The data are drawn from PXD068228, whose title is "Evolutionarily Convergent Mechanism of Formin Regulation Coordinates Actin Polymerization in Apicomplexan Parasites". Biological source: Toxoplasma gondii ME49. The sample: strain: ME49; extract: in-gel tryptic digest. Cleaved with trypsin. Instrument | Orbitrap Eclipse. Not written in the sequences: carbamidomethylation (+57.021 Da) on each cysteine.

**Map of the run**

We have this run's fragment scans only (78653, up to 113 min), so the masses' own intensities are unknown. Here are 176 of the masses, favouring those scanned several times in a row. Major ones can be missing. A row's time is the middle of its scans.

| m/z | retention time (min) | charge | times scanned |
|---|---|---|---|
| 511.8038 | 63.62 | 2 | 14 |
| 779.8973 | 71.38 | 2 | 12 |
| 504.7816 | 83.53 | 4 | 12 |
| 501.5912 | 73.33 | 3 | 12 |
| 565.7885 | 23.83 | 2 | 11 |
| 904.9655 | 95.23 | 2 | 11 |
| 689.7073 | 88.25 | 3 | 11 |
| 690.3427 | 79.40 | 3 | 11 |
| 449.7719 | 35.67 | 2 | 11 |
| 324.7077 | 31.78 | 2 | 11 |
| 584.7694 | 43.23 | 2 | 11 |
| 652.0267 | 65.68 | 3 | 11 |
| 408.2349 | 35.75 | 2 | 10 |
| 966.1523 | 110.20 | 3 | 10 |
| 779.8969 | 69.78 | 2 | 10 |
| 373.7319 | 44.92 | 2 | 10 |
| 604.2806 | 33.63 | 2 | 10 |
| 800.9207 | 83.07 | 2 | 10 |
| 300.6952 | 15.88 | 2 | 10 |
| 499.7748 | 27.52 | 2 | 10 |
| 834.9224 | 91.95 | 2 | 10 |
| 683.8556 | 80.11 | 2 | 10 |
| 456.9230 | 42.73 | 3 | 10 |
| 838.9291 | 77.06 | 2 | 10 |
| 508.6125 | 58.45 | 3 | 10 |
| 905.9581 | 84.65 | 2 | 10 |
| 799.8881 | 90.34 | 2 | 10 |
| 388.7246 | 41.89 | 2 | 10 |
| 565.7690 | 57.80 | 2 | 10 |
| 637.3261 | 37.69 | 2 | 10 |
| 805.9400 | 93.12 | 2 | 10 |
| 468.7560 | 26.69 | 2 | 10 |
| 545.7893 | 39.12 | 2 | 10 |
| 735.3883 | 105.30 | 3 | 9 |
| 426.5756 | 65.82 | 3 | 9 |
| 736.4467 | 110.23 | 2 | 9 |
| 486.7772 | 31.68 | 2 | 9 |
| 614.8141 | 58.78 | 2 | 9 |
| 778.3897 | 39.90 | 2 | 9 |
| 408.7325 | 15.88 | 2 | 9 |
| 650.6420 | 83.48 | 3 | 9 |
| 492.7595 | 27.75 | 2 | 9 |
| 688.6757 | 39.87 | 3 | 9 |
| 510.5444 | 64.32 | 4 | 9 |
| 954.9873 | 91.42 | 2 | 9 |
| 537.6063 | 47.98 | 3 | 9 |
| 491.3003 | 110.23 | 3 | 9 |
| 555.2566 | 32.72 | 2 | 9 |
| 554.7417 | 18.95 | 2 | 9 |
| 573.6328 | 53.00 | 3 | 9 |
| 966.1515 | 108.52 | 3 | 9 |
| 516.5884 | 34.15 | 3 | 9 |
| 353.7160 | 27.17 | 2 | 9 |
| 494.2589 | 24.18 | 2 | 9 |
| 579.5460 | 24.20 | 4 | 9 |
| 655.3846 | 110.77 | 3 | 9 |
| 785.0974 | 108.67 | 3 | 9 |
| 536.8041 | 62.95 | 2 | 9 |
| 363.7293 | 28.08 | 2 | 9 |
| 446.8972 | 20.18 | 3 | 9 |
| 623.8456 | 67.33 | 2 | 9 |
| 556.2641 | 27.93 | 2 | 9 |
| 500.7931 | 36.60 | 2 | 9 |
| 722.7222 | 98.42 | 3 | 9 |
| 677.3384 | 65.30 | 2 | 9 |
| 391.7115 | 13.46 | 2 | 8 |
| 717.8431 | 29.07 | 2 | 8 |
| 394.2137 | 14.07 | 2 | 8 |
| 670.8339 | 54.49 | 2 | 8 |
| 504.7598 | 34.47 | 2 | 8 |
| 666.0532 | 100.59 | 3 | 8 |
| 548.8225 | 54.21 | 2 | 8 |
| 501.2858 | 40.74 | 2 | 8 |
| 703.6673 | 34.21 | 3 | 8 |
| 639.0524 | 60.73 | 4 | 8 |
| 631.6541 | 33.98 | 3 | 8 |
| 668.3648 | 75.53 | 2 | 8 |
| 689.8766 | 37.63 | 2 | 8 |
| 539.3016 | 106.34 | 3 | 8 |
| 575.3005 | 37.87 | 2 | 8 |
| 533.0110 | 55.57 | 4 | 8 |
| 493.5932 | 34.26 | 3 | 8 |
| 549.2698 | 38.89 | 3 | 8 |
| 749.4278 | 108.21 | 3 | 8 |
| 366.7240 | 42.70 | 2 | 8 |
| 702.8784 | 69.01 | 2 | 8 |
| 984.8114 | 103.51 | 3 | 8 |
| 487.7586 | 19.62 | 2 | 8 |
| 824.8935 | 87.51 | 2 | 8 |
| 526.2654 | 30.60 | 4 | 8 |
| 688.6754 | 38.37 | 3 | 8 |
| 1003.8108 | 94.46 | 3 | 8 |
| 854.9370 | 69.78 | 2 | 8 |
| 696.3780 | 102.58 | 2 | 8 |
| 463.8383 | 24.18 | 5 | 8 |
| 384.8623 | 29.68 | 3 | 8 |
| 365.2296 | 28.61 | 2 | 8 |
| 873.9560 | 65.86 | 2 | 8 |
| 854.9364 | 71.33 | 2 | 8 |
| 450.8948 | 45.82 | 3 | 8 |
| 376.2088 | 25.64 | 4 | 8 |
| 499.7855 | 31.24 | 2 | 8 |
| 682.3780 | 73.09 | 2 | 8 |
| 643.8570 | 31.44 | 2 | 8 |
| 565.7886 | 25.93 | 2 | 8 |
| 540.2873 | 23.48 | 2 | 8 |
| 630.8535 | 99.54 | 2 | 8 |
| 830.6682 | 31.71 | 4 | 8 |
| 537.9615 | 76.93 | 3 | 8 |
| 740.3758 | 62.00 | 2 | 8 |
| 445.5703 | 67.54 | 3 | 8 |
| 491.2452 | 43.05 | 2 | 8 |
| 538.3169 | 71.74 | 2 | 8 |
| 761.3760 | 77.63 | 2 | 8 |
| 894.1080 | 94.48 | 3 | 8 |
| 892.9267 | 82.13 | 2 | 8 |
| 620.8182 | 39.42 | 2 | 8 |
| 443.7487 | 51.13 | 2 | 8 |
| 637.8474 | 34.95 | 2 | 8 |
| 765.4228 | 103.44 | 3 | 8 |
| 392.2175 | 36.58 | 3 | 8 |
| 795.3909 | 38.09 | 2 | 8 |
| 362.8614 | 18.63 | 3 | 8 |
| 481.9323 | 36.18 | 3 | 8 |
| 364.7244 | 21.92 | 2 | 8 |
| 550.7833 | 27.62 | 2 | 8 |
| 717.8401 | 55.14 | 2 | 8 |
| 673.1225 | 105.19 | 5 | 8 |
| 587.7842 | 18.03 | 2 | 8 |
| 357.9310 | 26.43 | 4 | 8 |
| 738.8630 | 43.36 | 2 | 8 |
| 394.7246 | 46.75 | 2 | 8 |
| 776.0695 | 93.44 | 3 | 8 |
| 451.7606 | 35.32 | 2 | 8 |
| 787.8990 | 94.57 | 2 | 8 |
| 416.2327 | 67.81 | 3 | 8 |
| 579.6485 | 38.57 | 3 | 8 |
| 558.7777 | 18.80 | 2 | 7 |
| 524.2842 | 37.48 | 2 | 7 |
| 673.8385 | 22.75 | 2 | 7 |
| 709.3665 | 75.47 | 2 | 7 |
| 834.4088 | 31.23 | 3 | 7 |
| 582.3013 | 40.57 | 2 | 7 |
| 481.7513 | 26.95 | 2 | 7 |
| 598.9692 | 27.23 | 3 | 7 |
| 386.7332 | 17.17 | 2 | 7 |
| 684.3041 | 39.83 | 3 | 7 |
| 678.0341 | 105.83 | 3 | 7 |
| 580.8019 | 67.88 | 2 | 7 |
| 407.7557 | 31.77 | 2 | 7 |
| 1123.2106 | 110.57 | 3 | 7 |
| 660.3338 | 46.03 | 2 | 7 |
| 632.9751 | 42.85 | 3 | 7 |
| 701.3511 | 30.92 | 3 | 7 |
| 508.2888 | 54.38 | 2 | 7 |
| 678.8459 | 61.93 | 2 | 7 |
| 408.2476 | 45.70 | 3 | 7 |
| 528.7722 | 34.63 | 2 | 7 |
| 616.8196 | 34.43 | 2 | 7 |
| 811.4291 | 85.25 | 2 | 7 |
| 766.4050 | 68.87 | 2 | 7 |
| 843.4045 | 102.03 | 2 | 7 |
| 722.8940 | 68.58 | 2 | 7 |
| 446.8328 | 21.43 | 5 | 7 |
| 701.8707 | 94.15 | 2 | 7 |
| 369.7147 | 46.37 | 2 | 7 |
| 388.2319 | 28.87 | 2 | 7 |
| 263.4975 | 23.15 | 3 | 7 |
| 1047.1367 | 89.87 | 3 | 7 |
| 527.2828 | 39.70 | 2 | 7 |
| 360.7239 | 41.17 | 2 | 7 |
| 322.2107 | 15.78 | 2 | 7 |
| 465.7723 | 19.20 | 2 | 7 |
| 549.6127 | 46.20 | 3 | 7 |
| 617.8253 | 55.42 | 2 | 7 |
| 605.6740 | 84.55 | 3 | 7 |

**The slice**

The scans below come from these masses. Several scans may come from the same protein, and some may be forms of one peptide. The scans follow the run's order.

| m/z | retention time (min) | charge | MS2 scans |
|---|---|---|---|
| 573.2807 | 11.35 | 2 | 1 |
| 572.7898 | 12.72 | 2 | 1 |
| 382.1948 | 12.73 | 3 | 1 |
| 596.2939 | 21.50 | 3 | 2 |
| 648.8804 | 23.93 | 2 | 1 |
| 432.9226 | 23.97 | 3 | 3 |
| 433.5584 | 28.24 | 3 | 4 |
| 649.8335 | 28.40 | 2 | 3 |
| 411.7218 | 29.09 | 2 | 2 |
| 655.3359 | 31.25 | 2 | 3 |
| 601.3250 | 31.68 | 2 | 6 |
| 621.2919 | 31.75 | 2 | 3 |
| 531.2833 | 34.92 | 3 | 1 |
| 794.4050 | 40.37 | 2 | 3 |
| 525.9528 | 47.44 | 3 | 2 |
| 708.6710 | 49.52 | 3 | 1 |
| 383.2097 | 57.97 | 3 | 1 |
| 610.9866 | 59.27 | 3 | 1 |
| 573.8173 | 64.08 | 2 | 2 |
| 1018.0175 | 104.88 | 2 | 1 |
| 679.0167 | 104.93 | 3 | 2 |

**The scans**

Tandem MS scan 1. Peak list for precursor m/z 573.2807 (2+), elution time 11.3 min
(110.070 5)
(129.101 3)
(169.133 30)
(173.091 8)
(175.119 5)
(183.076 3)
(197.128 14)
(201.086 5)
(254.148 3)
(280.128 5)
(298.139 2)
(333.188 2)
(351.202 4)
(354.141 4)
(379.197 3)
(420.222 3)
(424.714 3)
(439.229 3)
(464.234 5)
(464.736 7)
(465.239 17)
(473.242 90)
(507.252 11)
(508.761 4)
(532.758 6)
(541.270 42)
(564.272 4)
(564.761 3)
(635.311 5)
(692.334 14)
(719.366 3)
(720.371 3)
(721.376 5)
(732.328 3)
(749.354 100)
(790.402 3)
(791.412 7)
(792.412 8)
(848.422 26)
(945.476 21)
Assignments: 175.12 = y1 +R, 333.19 = y3 +SA, 420.22 = y4 +S, 507.25 = y5 +S, 635.31 = y6 +Q, 692.33 = y7 +G, 749.35 = y8 +G, 848.42 = y9 +V, 424.71 = y9^2, 945.48 = y10 +P, 473.24 = y10^2, 508.76 = y11^2 +A, 201.09 = b2 +EA, 298.14 = b3 +P, 732.33 = y8-NH3, 464.23 = y10-H2O^2, 183.08 = b2-H2O, 280.13 = b3-H2O, 379.20 = b4-H2O, 173.09 = a2, 564.27 = precursor-H2O^2, 169.13 = internal PV-CO, 197.13 = internal PV, 254.15 = internal PVG, 439.23 = internal PVGGQ
Peptide: EAPVGGQSSSAR (99%)

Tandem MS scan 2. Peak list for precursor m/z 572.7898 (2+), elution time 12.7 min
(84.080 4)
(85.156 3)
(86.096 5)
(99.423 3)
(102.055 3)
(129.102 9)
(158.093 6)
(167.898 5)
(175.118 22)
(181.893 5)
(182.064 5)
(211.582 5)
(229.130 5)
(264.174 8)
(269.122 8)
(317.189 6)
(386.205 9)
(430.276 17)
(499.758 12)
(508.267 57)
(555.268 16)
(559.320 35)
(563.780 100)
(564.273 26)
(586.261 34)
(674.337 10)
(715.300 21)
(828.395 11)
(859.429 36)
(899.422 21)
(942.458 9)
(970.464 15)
Assignments: 175.12 = y1 +R, 317.19 = y3 +AA, 430.28 = y4 +L, 559.32 = y5 +E, 674.34 = y6 +D, 859.43 = y8 +GQ, 508.27 = y9^2 +R, 586.26 = b5, 715.30 = b6 +E, 828.40 = b7 +L, 899.42 = b8 +A, 970.46 = b9 +A, 158.09 = y1-NH3, 229.13 = y2-NH3, 499.76 = y9-NH3^2, 269.12 = b2-NH3, 102.06 = a1, 942.46 = a9, 563.78 = precursor-H2O^2, 564.27 = precursor-NH3^2, 86.10 = Imm-L/I
Peptide: ERGQDELAAR (99%)

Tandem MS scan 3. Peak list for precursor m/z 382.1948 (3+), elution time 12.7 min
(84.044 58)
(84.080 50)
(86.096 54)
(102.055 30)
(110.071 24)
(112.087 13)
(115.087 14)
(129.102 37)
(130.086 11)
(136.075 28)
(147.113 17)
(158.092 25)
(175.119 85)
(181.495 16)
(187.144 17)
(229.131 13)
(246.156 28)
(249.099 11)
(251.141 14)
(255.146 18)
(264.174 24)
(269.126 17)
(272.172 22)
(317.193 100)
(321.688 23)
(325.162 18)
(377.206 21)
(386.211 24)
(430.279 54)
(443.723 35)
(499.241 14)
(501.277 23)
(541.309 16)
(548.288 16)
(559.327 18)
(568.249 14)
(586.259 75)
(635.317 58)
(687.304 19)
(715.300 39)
Same neutral mass as scan 2, at another charge and at about the same time. Shared peaks include that scan's b5, b6, y1, y3 and y4.
Assignments: 175.12 = y1 +R, 246.16 = y2 +A, 317.19 = y3 +A, 430.28 = y4 +L, 586.26 = b5, 715.30 = b6 +E, 158.09 = y1-NH3, 229.13 = y2-NH3, 541.31 = y5-H2O, 269.13 = b2-NH3, 325.16 = b3-H2O, 568.25 = b5-H2O, 102.06 = a1, 687.30 = a6, 84.04 = Imm-E-H2O, 86.10 = Imm-L/I, 112.09 = Imm-R-NH3
Peptide: ERGQDELAAR (99%)

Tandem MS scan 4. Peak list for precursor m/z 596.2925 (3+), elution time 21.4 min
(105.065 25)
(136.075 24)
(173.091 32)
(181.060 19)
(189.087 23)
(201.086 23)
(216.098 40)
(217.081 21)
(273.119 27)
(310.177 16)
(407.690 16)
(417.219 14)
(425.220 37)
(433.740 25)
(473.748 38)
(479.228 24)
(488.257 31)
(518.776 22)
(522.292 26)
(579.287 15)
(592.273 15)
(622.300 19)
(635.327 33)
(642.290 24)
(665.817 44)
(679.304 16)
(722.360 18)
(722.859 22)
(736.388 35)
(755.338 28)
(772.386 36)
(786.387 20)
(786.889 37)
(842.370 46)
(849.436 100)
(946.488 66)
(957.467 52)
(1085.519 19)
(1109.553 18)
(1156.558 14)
Assignments: 417.22 = y4, 488.26 = y5 +A, 635.33 = y6 +F, 772.39 = y7 +H, 957.47 = y9 +GQ, 1085.52 = y10 +Q, 1156.56 = y11 +A, 622.30 = y12^2 +S, 665.82 = y13^2 +S, 722.36 = y14^2 +L, 786.39 = y16^2 +GA, 216.10 = b2 +SQ, 273.12 = b3 +G, 722.86 = y14^2+i, 786.89 = y16^2+i
Peptide: SQGALSSAQGQHFAQGGR (99%)

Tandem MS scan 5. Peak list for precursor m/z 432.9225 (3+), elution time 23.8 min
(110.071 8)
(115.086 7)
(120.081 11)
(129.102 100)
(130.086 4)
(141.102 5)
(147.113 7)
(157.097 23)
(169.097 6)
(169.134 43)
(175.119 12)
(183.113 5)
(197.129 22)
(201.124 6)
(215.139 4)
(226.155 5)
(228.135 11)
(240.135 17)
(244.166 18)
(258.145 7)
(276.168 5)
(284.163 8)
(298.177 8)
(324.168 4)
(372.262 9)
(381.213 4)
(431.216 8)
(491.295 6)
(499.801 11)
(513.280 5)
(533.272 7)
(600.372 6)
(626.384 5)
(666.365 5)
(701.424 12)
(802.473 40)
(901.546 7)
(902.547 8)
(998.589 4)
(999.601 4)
Assignments: 147.11 = y1 +K, 244.17 = y2 +P, 372.26 = y3 +K, 600.37 = y5 +VE, 701.42 = y6 +T, 802.47 = y7 +T, 901.55 = y8 +V, 998.59 = y9 +P, 499.80 = y9^2, 157.10 = b2 +GV, 228.14 = b3 +A, 130.09 = y1-NH3, 226.16 = y2-H2O, 129.10 = a2, 141.10 = internal AP-CO, 169.10 = internal AP, 169.13 = internal PV-CO, 183.11 = internal VT-H2O, 197.13 = internal PV, 201.12 = internal VT, 240.14 = internal AAP, 258.15 = internal EK, 298.18 = internal PVT, 431.22 = internal TTVE, 902.55 = y8+i
Peptide: GVAAPVTTVEKPK (99%)

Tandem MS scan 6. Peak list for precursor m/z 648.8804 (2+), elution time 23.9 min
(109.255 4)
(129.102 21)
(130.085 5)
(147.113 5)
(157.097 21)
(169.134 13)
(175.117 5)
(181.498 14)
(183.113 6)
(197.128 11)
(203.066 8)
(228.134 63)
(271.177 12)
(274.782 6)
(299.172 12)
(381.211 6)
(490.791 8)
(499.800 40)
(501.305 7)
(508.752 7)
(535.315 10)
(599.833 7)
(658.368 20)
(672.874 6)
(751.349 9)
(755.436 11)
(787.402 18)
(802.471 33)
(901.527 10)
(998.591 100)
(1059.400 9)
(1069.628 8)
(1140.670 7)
Same neutral mass as scan 5, in a different charge state and at about the same time. Shared peaks include scan 5's b2, b3, y1, y7, y8, y9 and y9^2.
Assignments: 147.11 = y1 +K, 501.31 = y4 +EKP, 802.47 = y7 +TTV, 901.53 = y8 +V, 998.59 = y9 +P, 499.80 = y9^2, 1069.63 = y10 +A, 535.32 = y10^2, 1140.67 = y11 +A, 157.10 = b2 +GV, 228.13 = b3 +A, 299.17 = b4 +A, 130.09 = y1-NH3, 490.79 = y9-H2O^2, 129.10 = a2, 271.18 = a4, 169.13 = internal PV-CO, 197.13 = internal PV
Peptide: GVAAPVTTVEKPK (99%)

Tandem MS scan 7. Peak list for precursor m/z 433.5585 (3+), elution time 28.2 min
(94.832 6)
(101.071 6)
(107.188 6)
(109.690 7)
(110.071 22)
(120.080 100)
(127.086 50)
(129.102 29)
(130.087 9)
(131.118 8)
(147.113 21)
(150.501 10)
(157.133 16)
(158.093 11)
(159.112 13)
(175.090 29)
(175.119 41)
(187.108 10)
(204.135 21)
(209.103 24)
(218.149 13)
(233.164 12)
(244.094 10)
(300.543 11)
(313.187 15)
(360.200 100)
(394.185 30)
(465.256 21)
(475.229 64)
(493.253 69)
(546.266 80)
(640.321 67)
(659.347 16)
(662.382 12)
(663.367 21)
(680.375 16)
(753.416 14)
Assignments: 175.12 = y1 +R, 360.20 = y4 +GAG, 475.23 = y5 +D, 546.27 = y6 +A, 659.35 = y7 +L, 209.10 = b2 +HA, 394.19 = b4 +QG, 493.25 = b5 +V, 640.32 = b6 +F, 158.09 = y1-NH3, 465.26 = a5, 244.09 = internal ADG, 101.07 = Imm-Q, 110.07 = Imm-H, 120.08 = Imm-F
Peptide: HAQGVFLADGAGR (99%)

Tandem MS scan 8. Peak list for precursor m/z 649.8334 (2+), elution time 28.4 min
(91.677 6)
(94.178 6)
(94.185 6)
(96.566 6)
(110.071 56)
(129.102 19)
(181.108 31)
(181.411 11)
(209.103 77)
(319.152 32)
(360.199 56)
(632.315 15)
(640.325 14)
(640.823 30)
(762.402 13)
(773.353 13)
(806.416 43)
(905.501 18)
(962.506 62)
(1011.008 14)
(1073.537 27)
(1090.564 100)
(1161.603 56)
Same neutral mass as scan 7, at another charge and at about the same time. Shared peaks include that scan's b2, b6 and y4.
Assignments: 360.20 = y4, 806.42 = y8, 962.51 = y10 +GV, 1090.56 = y11 +Q, 1161.60 = y12 +A, 209.10 = b2 +HA, 640.33 = b6, 1073.54 = y11-NH3, 319.15 = b3-H2O, 181.11 = a2, 640.82 = precursor-H2O^2, 110.07 = Imm-H
Peptide: HAQGVFLADGAGR (99%)

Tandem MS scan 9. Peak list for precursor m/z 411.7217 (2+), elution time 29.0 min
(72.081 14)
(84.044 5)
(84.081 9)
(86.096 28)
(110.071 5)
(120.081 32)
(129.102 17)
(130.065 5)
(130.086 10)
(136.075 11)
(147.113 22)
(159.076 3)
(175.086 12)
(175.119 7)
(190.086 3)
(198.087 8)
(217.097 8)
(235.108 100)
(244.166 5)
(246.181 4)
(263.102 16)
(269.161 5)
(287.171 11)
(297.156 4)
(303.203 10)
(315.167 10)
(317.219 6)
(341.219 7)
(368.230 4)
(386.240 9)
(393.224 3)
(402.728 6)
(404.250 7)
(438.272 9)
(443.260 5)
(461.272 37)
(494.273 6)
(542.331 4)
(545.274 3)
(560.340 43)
Assignments: 147.11 = y1 +K, 246.18 = y2 +V, 303.20 = y3 +G, 404.25 = y4 +T, 461.27 = y5 +G, 560.34 = y6 +V, 263.10 = b2 +DF, 129.10 = y1-H2O, 130.09 = y1-NH3, 386.24 = y4-H2O, 443.26 = y5-H2O, 542.33 = y6-H2O, 235.11 = a2, 159.08 = internal GT, 315.17 = internal VGTG, 72.08 = Imm-V, 84.08 = Imm-K-NH3, 120.08 = Imm-F
Peptide: DFVGTGVK (99%)

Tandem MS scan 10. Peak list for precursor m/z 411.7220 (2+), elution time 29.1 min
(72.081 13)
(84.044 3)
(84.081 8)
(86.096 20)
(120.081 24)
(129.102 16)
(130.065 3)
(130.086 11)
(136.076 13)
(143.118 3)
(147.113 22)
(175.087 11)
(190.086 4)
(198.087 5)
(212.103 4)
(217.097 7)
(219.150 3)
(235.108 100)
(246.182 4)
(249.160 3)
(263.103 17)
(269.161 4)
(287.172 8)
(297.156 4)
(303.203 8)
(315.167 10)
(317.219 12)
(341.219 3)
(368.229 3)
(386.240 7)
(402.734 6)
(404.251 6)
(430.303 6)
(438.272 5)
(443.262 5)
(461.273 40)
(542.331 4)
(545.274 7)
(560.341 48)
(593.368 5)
The same precursor as scan 9 and at about the same time. Recurring here: scan 9's b2, y1, y2, y3, y4, y5 and y6.
Assignments: 147.11 = y1 +K, 246.18 = y2 +V, 303.20 = y3 +G, 404.25 = y4 +T, 461.27 = y5 +G, 560.34 = y6 +V, 263.10 = b2 +DF, 129.10 = y1-H2O, 130.09 = y1-NH3, 386.24 = y4-H2O, 443.26 = y5-H2O, 542.33 = y6-H2O, 235.11 = a2, 315.17 = internal VGTG, 72.08 = Imm-V, 84.08 = Imm-K-NH3, 120.08 = Imm-F
Peptide: DFVGTGVK (99%)

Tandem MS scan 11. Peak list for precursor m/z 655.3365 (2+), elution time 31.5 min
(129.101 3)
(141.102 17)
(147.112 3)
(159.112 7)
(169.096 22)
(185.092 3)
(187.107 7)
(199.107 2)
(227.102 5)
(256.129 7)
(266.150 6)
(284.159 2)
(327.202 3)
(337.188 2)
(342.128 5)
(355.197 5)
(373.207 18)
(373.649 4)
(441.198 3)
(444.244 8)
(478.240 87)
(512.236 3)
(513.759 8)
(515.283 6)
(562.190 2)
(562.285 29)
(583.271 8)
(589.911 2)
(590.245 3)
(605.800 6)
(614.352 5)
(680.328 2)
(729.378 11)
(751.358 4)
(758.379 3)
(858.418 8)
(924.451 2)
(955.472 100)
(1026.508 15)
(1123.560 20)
Assignments: 147.11 = y1 +K, 373.21 = y3 +PE, 444.24 = y4 +A, 515.28 = y5 +A, 614.35 = y6 +V, 729.38 = y7 +D, 858.42 = y8 +E, 955.47 = y9 +P, 478.24 = y9^2, 1026.51 = y10 +A, 513.76 = y10^2, 1123.56 = y11 +P, 562.29 = y11^2, 605.80 = y12^2 +S, 187.11 = b2 +VS, 284.16 = b3 +P, 355.20 = b4 +A, 129.10 = y1-H2O, 169.10 = b2-H2O, 266.15 = b3-H2O, 337.19 = b4-H2O, 159.11 = a2, 327.20 = a4, 185.09 = internal SP, 199.11 = internal PE-CO, 227.10 = internal PE, 256.13 = internal SPA, 342.13 = internal PED, 441.20 = internal PEDV, 512.24 = internal PEDVA, 583.27 = internal PEDVAA
Peptide: VSPAPEDVAAPEK (99%)

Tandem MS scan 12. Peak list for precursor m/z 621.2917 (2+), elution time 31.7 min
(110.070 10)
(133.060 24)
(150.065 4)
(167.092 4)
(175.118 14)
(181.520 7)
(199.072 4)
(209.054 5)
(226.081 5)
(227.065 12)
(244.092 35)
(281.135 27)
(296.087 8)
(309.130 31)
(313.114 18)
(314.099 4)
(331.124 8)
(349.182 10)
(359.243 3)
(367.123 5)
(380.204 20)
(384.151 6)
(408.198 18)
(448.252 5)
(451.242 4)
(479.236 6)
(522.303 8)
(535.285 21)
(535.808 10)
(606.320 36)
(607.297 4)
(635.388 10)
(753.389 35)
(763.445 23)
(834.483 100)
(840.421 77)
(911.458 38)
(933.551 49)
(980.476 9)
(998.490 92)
Assignments: 175.12 = y1 +R, 349.18 = y3 +SS, 448.25 = y4 +V, 535.29 = y5 +S, 606.32 = y6 +A, 753.39 = y7 +F, 840.42 = y8 +S, 911.46 = y9 +A, 998.49 = y10 +S, 244.09 = b2 +DQ, 331.12 = b3 +S, 980.48 = y10-H2O, 226.08 = b2-H2O, 227.07 = b2-NH3, 313.11 = b3-H2O, 314.10 = b3-NH3, 384.15 = b4-H2O
Peptide: DQSASFASVSSR (99%)

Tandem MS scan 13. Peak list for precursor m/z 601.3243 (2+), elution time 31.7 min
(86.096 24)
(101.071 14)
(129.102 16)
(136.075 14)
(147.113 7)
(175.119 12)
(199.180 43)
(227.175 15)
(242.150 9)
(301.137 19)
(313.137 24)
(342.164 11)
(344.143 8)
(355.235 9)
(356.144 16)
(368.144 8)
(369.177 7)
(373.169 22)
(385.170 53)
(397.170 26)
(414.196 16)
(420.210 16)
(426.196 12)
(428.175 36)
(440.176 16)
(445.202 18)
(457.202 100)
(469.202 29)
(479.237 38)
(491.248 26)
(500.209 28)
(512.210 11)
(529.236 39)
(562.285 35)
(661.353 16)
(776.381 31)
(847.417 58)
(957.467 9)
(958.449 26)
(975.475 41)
Assignments: 147.11 = y1 +K, 420.21 = y4 +GSE, 491.25 = y5 +A, 562.29 = y6 +A, 661.35 = y7 +V, 776.38 = y8 +D, 847.42 = y9 +A, 975.48 = y10 +Q, 227.18 = b2 +LL, 355.24 = b3 +Q, 129.10 = y1-H2O, 957.47 = y10-H2O, 958.45 = y10-NH3, 479.24 = y10-H2O^2, 199.18 = a2, 242.15 = internal LQ, 414.20 = internal QADV, 86.10 = Imm-L/I, 101.07 = Imm-Q
Peptide: LLQADVAAGSEK (99%)

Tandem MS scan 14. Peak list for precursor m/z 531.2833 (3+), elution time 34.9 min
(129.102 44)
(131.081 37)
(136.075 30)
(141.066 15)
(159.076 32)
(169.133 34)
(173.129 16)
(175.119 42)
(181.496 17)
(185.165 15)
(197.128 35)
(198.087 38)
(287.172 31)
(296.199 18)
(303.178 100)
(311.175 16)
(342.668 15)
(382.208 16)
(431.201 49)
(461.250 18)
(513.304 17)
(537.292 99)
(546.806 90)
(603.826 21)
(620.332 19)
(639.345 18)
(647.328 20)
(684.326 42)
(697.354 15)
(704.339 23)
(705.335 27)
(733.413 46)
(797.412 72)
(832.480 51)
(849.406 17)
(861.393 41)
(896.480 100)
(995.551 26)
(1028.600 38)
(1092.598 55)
Assignments: 175.12 = y1 +R, 537.29 = y4 +PQH, 684.33 = y5 +M(+15.99), 342.67 = y5^2, 797.41 = y6 +I, 896.48 = y7 +V, 995.55 = y8 +V, 1092.60 = y9 +P, 546.81 = y9^2, 603.83 = y10^2 +N, 639.35 = y11^2 +A, 159.08 = b2 +AS, 620.33 = y5-CH4SO, 733.41 = y6-CH4SO, 832.48 = y7-CH4SO, 1028.60 = y9-CH4SO, 141.07 = b2-H2O, 198.09 = b3-H2O, 131.08 = a2, 169.13 = internal PV-CO, 197.13 = internal PV, 296.20 = internal PVV, 311.18 = internal NPV, 382.21 = internal VANP
Peptide: ASGVANPVVIM(+15.99)PQHR (99%)

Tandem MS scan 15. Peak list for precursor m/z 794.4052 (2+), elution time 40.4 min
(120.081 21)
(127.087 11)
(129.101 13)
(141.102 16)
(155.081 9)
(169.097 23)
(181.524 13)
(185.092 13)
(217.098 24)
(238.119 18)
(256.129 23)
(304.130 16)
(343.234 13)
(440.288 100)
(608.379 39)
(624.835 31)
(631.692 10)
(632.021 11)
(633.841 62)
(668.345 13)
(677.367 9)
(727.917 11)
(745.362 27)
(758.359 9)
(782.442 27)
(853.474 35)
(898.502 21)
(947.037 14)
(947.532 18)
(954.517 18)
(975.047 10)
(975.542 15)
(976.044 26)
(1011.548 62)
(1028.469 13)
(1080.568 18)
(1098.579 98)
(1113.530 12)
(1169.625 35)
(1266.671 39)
Assignments: 343.23 = y3 +PVK, 440.29 = y4 +P, 608.38 = y6 +PA, 782.44 = y8 +SS, 853.47 = y9 +A, 954.52 = y10 +T, 1011.55 = y11 +G, 1098.58 = y12 +S, 1169.63 = y13 +A, 1266.67 = y14 +P, 633.84 = y14^2, 129.10 = y1-H2O, 1080.57 = y12-H2O, 624.84 = y14-H2O^2, 668.35 = y15-H2O^2, 217.10 = b2-H2O, 304.13 = b3-H2O, 141.10 = internal PA-CO, 169.10 = internal PA, 185.09 = internal SP, 238.12 = internal SPA-H2O, 256.13 = internal SPA, 120.08 = Imm-F
Peptide: FSSPASGTASSPAPPVK (99%)

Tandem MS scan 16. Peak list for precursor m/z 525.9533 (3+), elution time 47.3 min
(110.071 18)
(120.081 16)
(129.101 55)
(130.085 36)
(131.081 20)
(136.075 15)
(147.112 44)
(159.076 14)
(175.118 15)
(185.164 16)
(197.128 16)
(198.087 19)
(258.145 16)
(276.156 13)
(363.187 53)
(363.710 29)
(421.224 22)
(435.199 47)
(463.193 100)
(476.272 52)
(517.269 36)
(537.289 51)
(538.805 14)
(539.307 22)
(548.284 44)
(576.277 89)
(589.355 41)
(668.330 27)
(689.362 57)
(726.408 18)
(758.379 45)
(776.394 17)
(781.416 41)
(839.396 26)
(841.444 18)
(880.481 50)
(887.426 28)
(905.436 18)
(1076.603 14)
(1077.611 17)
Relative to scan 14, this peptide measures about 15.99 Da lighter. The peaks in common include that scan's b2, y1 and y4. Shifted by that mass, divided by the ion's charge: that scan's y5 to 668.33, y6 to 781.42, y7 to 880.48, y9 to 1076.60, y9^2 to 538.81.
Assignments: 175.12 = y1 +R, 537.29 = y4 +PQH, 668.33 = y5 +M, 781.42 = y6 +I, 880.48 = y7 +V, 1076.60 = y9 +PV, 538.81 = y9^2, 159.08 = b2 +AS, 198.09 = b3-H2O, 131.08 = a2, 110.07 = Imm-H, 1077.61 = y9+i
Peptide: ASGVANPVVIMPQHR (99%)

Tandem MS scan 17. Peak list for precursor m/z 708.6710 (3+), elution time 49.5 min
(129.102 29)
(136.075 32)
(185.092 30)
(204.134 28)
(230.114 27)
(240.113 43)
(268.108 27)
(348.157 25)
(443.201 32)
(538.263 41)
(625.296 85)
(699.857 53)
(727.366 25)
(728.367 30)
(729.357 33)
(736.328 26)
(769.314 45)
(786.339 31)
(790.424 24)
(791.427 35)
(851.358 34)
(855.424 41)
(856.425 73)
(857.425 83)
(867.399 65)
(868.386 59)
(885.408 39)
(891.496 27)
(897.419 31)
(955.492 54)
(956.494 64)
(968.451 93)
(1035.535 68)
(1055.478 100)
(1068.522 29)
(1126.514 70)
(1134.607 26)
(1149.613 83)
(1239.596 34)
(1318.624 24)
Assignments: 204.13 = y2 +GK, 538.26 = y6, 625.30 = y7 +S, 867.40 = y9 +NQ, 968.45 = y10 +T, 1055.48 = y11 +S, 1126.51 = y12 +A, 1239.60 = y13 +L, 786.34 = b8, 885.41 = b9 +V, 129.10 = y1-H2O, 736.33 = y8-NH3, 769.31 = b8-NH3, 868.39 = b9-NH3, 136.08 = Imm-Y
Peptide: NENSGNLGVLASTNQSGGGYGK (90%)

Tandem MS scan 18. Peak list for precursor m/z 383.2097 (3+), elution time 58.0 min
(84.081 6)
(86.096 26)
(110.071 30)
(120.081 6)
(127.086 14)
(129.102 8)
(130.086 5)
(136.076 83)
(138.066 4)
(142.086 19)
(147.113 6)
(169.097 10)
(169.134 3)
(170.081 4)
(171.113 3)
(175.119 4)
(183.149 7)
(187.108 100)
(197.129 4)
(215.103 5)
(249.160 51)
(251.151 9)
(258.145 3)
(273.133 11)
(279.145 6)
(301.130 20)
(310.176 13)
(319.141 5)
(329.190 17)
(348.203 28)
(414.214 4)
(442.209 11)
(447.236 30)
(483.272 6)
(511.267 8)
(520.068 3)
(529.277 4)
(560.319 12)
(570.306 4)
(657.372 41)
Assignments: 147.11 = y1 +K, 310.18 = y2 +Y, 447.24 = y3 +H, 560.32 = y4 +L, 657.37 = y5 +P, 329.19 = y5^2, 215.10 = b2 +DV, 129.10 = y1-H2O, 130.09 = y1-NH3, 187.11 = a2, 251.15 = internal LH, 273.13 = internal HY-CO, 301.13 = internal HY, 348.20 = internal PLH, 414.21 = internal LHY, 511.27 = internal PLHY, 84.08 = Imm-K-NH3, 86.10 = Imm-L/I, 110.07 = Imm-H, 136.08 = Imm-Y
Peptide: DVYIPLHYK (99%)

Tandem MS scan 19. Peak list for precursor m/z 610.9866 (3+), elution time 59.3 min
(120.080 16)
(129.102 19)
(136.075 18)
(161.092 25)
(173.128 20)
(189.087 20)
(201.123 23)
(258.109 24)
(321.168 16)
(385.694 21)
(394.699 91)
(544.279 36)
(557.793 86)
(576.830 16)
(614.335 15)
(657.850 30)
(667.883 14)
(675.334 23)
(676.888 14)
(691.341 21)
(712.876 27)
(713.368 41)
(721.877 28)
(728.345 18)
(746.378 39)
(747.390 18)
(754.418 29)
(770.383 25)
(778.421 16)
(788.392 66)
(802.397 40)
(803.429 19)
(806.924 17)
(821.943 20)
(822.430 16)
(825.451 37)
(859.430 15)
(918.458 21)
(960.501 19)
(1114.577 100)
Assignments: 675.33 = y5, 803.43 = y6 +K, 918.46 = y7 +D, 1114.58 = y9 +PV, 557.79 = y9^2, 614.34 = y10^2 +L, 657.85 = y11^2 +S, 721.88 = y12^2 +Q, 778.42 = y13^2 +I, 821.94 = y14^2 +S, 189.09 = b2 +TS, 712.88 = y12-H2O^2, 713.37 = y12-NH3^2, 258.11 = b3-H2O, 161.09 = a2, 173.13 = internal SI-CO, 201.12 = internal SI
Peptide: TSSIQSLPVDKLEEER (99%)

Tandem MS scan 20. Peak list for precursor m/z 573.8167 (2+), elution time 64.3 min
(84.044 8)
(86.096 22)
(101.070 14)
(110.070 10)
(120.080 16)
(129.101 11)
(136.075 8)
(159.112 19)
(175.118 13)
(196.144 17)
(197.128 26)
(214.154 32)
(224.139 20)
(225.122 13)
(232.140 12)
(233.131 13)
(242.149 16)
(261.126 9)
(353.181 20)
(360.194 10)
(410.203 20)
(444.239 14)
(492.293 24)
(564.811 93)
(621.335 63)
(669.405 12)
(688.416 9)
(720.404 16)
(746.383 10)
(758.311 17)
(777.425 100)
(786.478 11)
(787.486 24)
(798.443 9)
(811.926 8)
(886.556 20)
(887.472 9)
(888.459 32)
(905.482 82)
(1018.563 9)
Assignments: 175.12 = y1 +R, 232.14 = y2 +G, 492.29 = y4 +FL, 621.34 = y5 +E, 720.40 = y6 +V, 777.43 = y7 +G, 905.48 = y8 +Q, 1018.56 = y9 +L, 242.15 = b2 +QL, 887.47 = y8-H2O, 888.46 = y8-NH3, 444.24 = y8-H2O^2, 224.14 = b2-H2O, 225.12 = b2-NH3, 353.18 = b3-NH3, 410.20 = b4-NH3, 101.07 = a1, 214.15 = a2, 564.81 = precursor-H2O^2, 84.04 = Imm-E-H2O, 86.10 = Imm-L/I, 120.08 = Imm-F
Peptide: QLQGVEFLGR (99%)

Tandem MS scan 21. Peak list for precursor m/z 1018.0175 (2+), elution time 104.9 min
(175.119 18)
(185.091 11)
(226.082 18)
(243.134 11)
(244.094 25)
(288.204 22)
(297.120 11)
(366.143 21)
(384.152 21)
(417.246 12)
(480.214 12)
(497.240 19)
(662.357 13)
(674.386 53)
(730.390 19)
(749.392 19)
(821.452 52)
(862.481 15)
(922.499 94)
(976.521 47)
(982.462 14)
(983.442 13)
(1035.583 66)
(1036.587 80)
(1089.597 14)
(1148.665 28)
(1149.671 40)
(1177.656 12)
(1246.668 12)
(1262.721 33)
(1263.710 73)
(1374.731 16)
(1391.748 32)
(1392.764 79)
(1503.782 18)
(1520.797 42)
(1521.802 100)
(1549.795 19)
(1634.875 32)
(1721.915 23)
Assignments: 175.12 = y1 +R, 288.20 = y2 +L, 417.25 = y3 +E, 674.39 = y6 +GTV, 821.45 = y7 +F, 922.50 = y8 +T, 1035.58 = y9 +L, 1148.67 = y10 +L, 1262.72 = y11 +N, 1391.75 = y12 +E, 1520.80 = y13 +E, 244.09 = b2 +EN, 1374.73 = y12-NH3, 1503.78 = y13-NH3, 226.08 = b2-H2O, 297.12 = b3-H2O, 384.15 = b4-H2O, 497.24 = b5-H2O, 983.44 = b9-NH3, 243.13 = internal LE, 1036.59 = y9+i
Peptide: ENASLEENLLTFGTVELR (99%)

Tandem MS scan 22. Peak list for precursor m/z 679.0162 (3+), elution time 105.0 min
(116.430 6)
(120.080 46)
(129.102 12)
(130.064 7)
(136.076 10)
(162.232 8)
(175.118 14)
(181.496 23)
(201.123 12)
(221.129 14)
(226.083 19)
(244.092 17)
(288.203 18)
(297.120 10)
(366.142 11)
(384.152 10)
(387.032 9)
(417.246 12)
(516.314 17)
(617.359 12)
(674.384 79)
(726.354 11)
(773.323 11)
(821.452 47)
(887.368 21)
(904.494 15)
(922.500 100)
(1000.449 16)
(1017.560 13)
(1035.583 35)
Same neutral mass as scan 21, in a different charge state and at about the same time. Shared peaks include scan 21's b2, y1, y2, y3, y6, y7, y8 and y9.
Assignments: 175.12 = y1 +R, 288.20 = y2 +L, 417.25 = y3 +E, 516.31 = y4 +V, 617.36 = y5 +T, 674.38 = y6 +G, 821.45 = y7 +F, 922.50 = y8 +T, 1035.58 = y9 +L, 244.09 = b2 +EN, 773.32 = b7, 887.37 = b8 +N, 1000.45 = b9 +L, 904.49 = y8-H2O, 1017.56 = y9-H2O, 226.08 = b2-H2O, 297.12 = b3-H2O, 384.15 = b4-H2O, 201.12 = internal SL, 120.08 = Imm-F
Peptide: ENASLEENLLTFGTVELR (99%)

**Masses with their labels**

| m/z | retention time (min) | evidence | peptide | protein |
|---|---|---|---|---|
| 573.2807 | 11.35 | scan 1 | EAPVGGQSSSAR | Uncharacterized protein (S8F2W9) |
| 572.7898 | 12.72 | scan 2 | ERGQDELAAR | Uncharacterized protein (S8F2W9) |
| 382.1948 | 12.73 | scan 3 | ERGQDELAAR | Uncharacterized protein (S8F2W9) |
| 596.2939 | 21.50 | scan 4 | SQGALSSAQGQHFAQGGR | Uncharacterized protein (S8F2W9) |
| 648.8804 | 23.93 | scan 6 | GVAAPVTTVEKPK | Uncharacterized protein (S8F2W9) |
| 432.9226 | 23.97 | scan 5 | GVAAPVTTVEKPK | Uncharacterized protein (S8F2W9) |
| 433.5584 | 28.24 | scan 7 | HAQGVFLADGAGR | Uncharacterized protein (S8F2W9) |
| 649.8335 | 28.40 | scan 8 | HAQGVFLADGAGR | Uncharacterized protein (S8F2W9) |
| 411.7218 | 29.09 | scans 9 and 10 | DFVGTGVK | Uncharacterized protein (S8F2W9) |
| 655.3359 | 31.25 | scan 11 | VSPAPEDVAAPEK | Uncharacterized protein (S8F2W9) |
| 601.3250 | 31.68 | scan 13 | LLQADVAAGSEK | SAP domain-containing protein (S8F324) |
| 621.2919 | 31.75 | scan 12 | DQSASFASVSSR | Uncharacterized protein (S8F2W9) |
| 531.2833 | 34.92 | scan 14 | ASGVANPVVIM(+15.99)PQHR | Uncharacterized protein (S8F2W9) |
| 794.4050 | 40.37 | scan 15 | FSSPASGTASSPAPPVK | SAP domain-containing protein (S8F324) |
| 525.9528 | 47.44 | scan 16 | ASGVANPVVIMPQHR | Uncharacterized protein (S8F2W9) |
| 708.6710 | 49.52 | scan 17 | NENSGNLGVLASTNQSGGGYGK | Uncharacterized protein (S8F2W9) |
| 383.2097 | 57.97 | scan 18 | DVYIPLHYK | RNA recognition motif-containing protein (A0A125YWZ4) |
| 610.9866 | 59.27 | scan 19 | TSSIQSLPVDKLEEER | SAP domain-containing protein (S8F324) |
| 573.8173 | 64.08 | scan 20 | QLQGVEFLGR | RNA recognition motif-containing protein (A0A125YWZ4) |
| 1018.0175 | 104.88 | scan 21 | ENASLEENLLTFGTVELR | Uncharacterized protein (S8F2W9) |
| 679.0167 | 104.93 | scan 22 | ENASLEENLLTFGTVELR | Uncharacterized protein (S8F2W9) |

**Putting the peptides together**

- Scans 1, 2, 3, 4, 5, 6, 7, 8, 9, 10, 11, 12, 14, 16, 17, 21 and 22: 11 peptides of Uncharacterized protein (TGME49_230940, S8F2W9). These scans cover residues 438-450, 489-516, 564-591, 598-610, 699-710, 748-765, 858-865, 1112-1123 and 1419-1440 of its 1523 residues.
- Scans 13, 15 and 19: 3 peptides of SAP domain-containing protein (TGME49_202870, S8F324). These scans cover residues 272-283, 431-446 and 486-502 of its 506 residues.
- Scans 18 and 20: 2 peptides of RNA recognition motif-containing protein (TGME49_208970, A0A125YWZ4). These scans cover residues 174-182 and 206-215 of its 283 residues.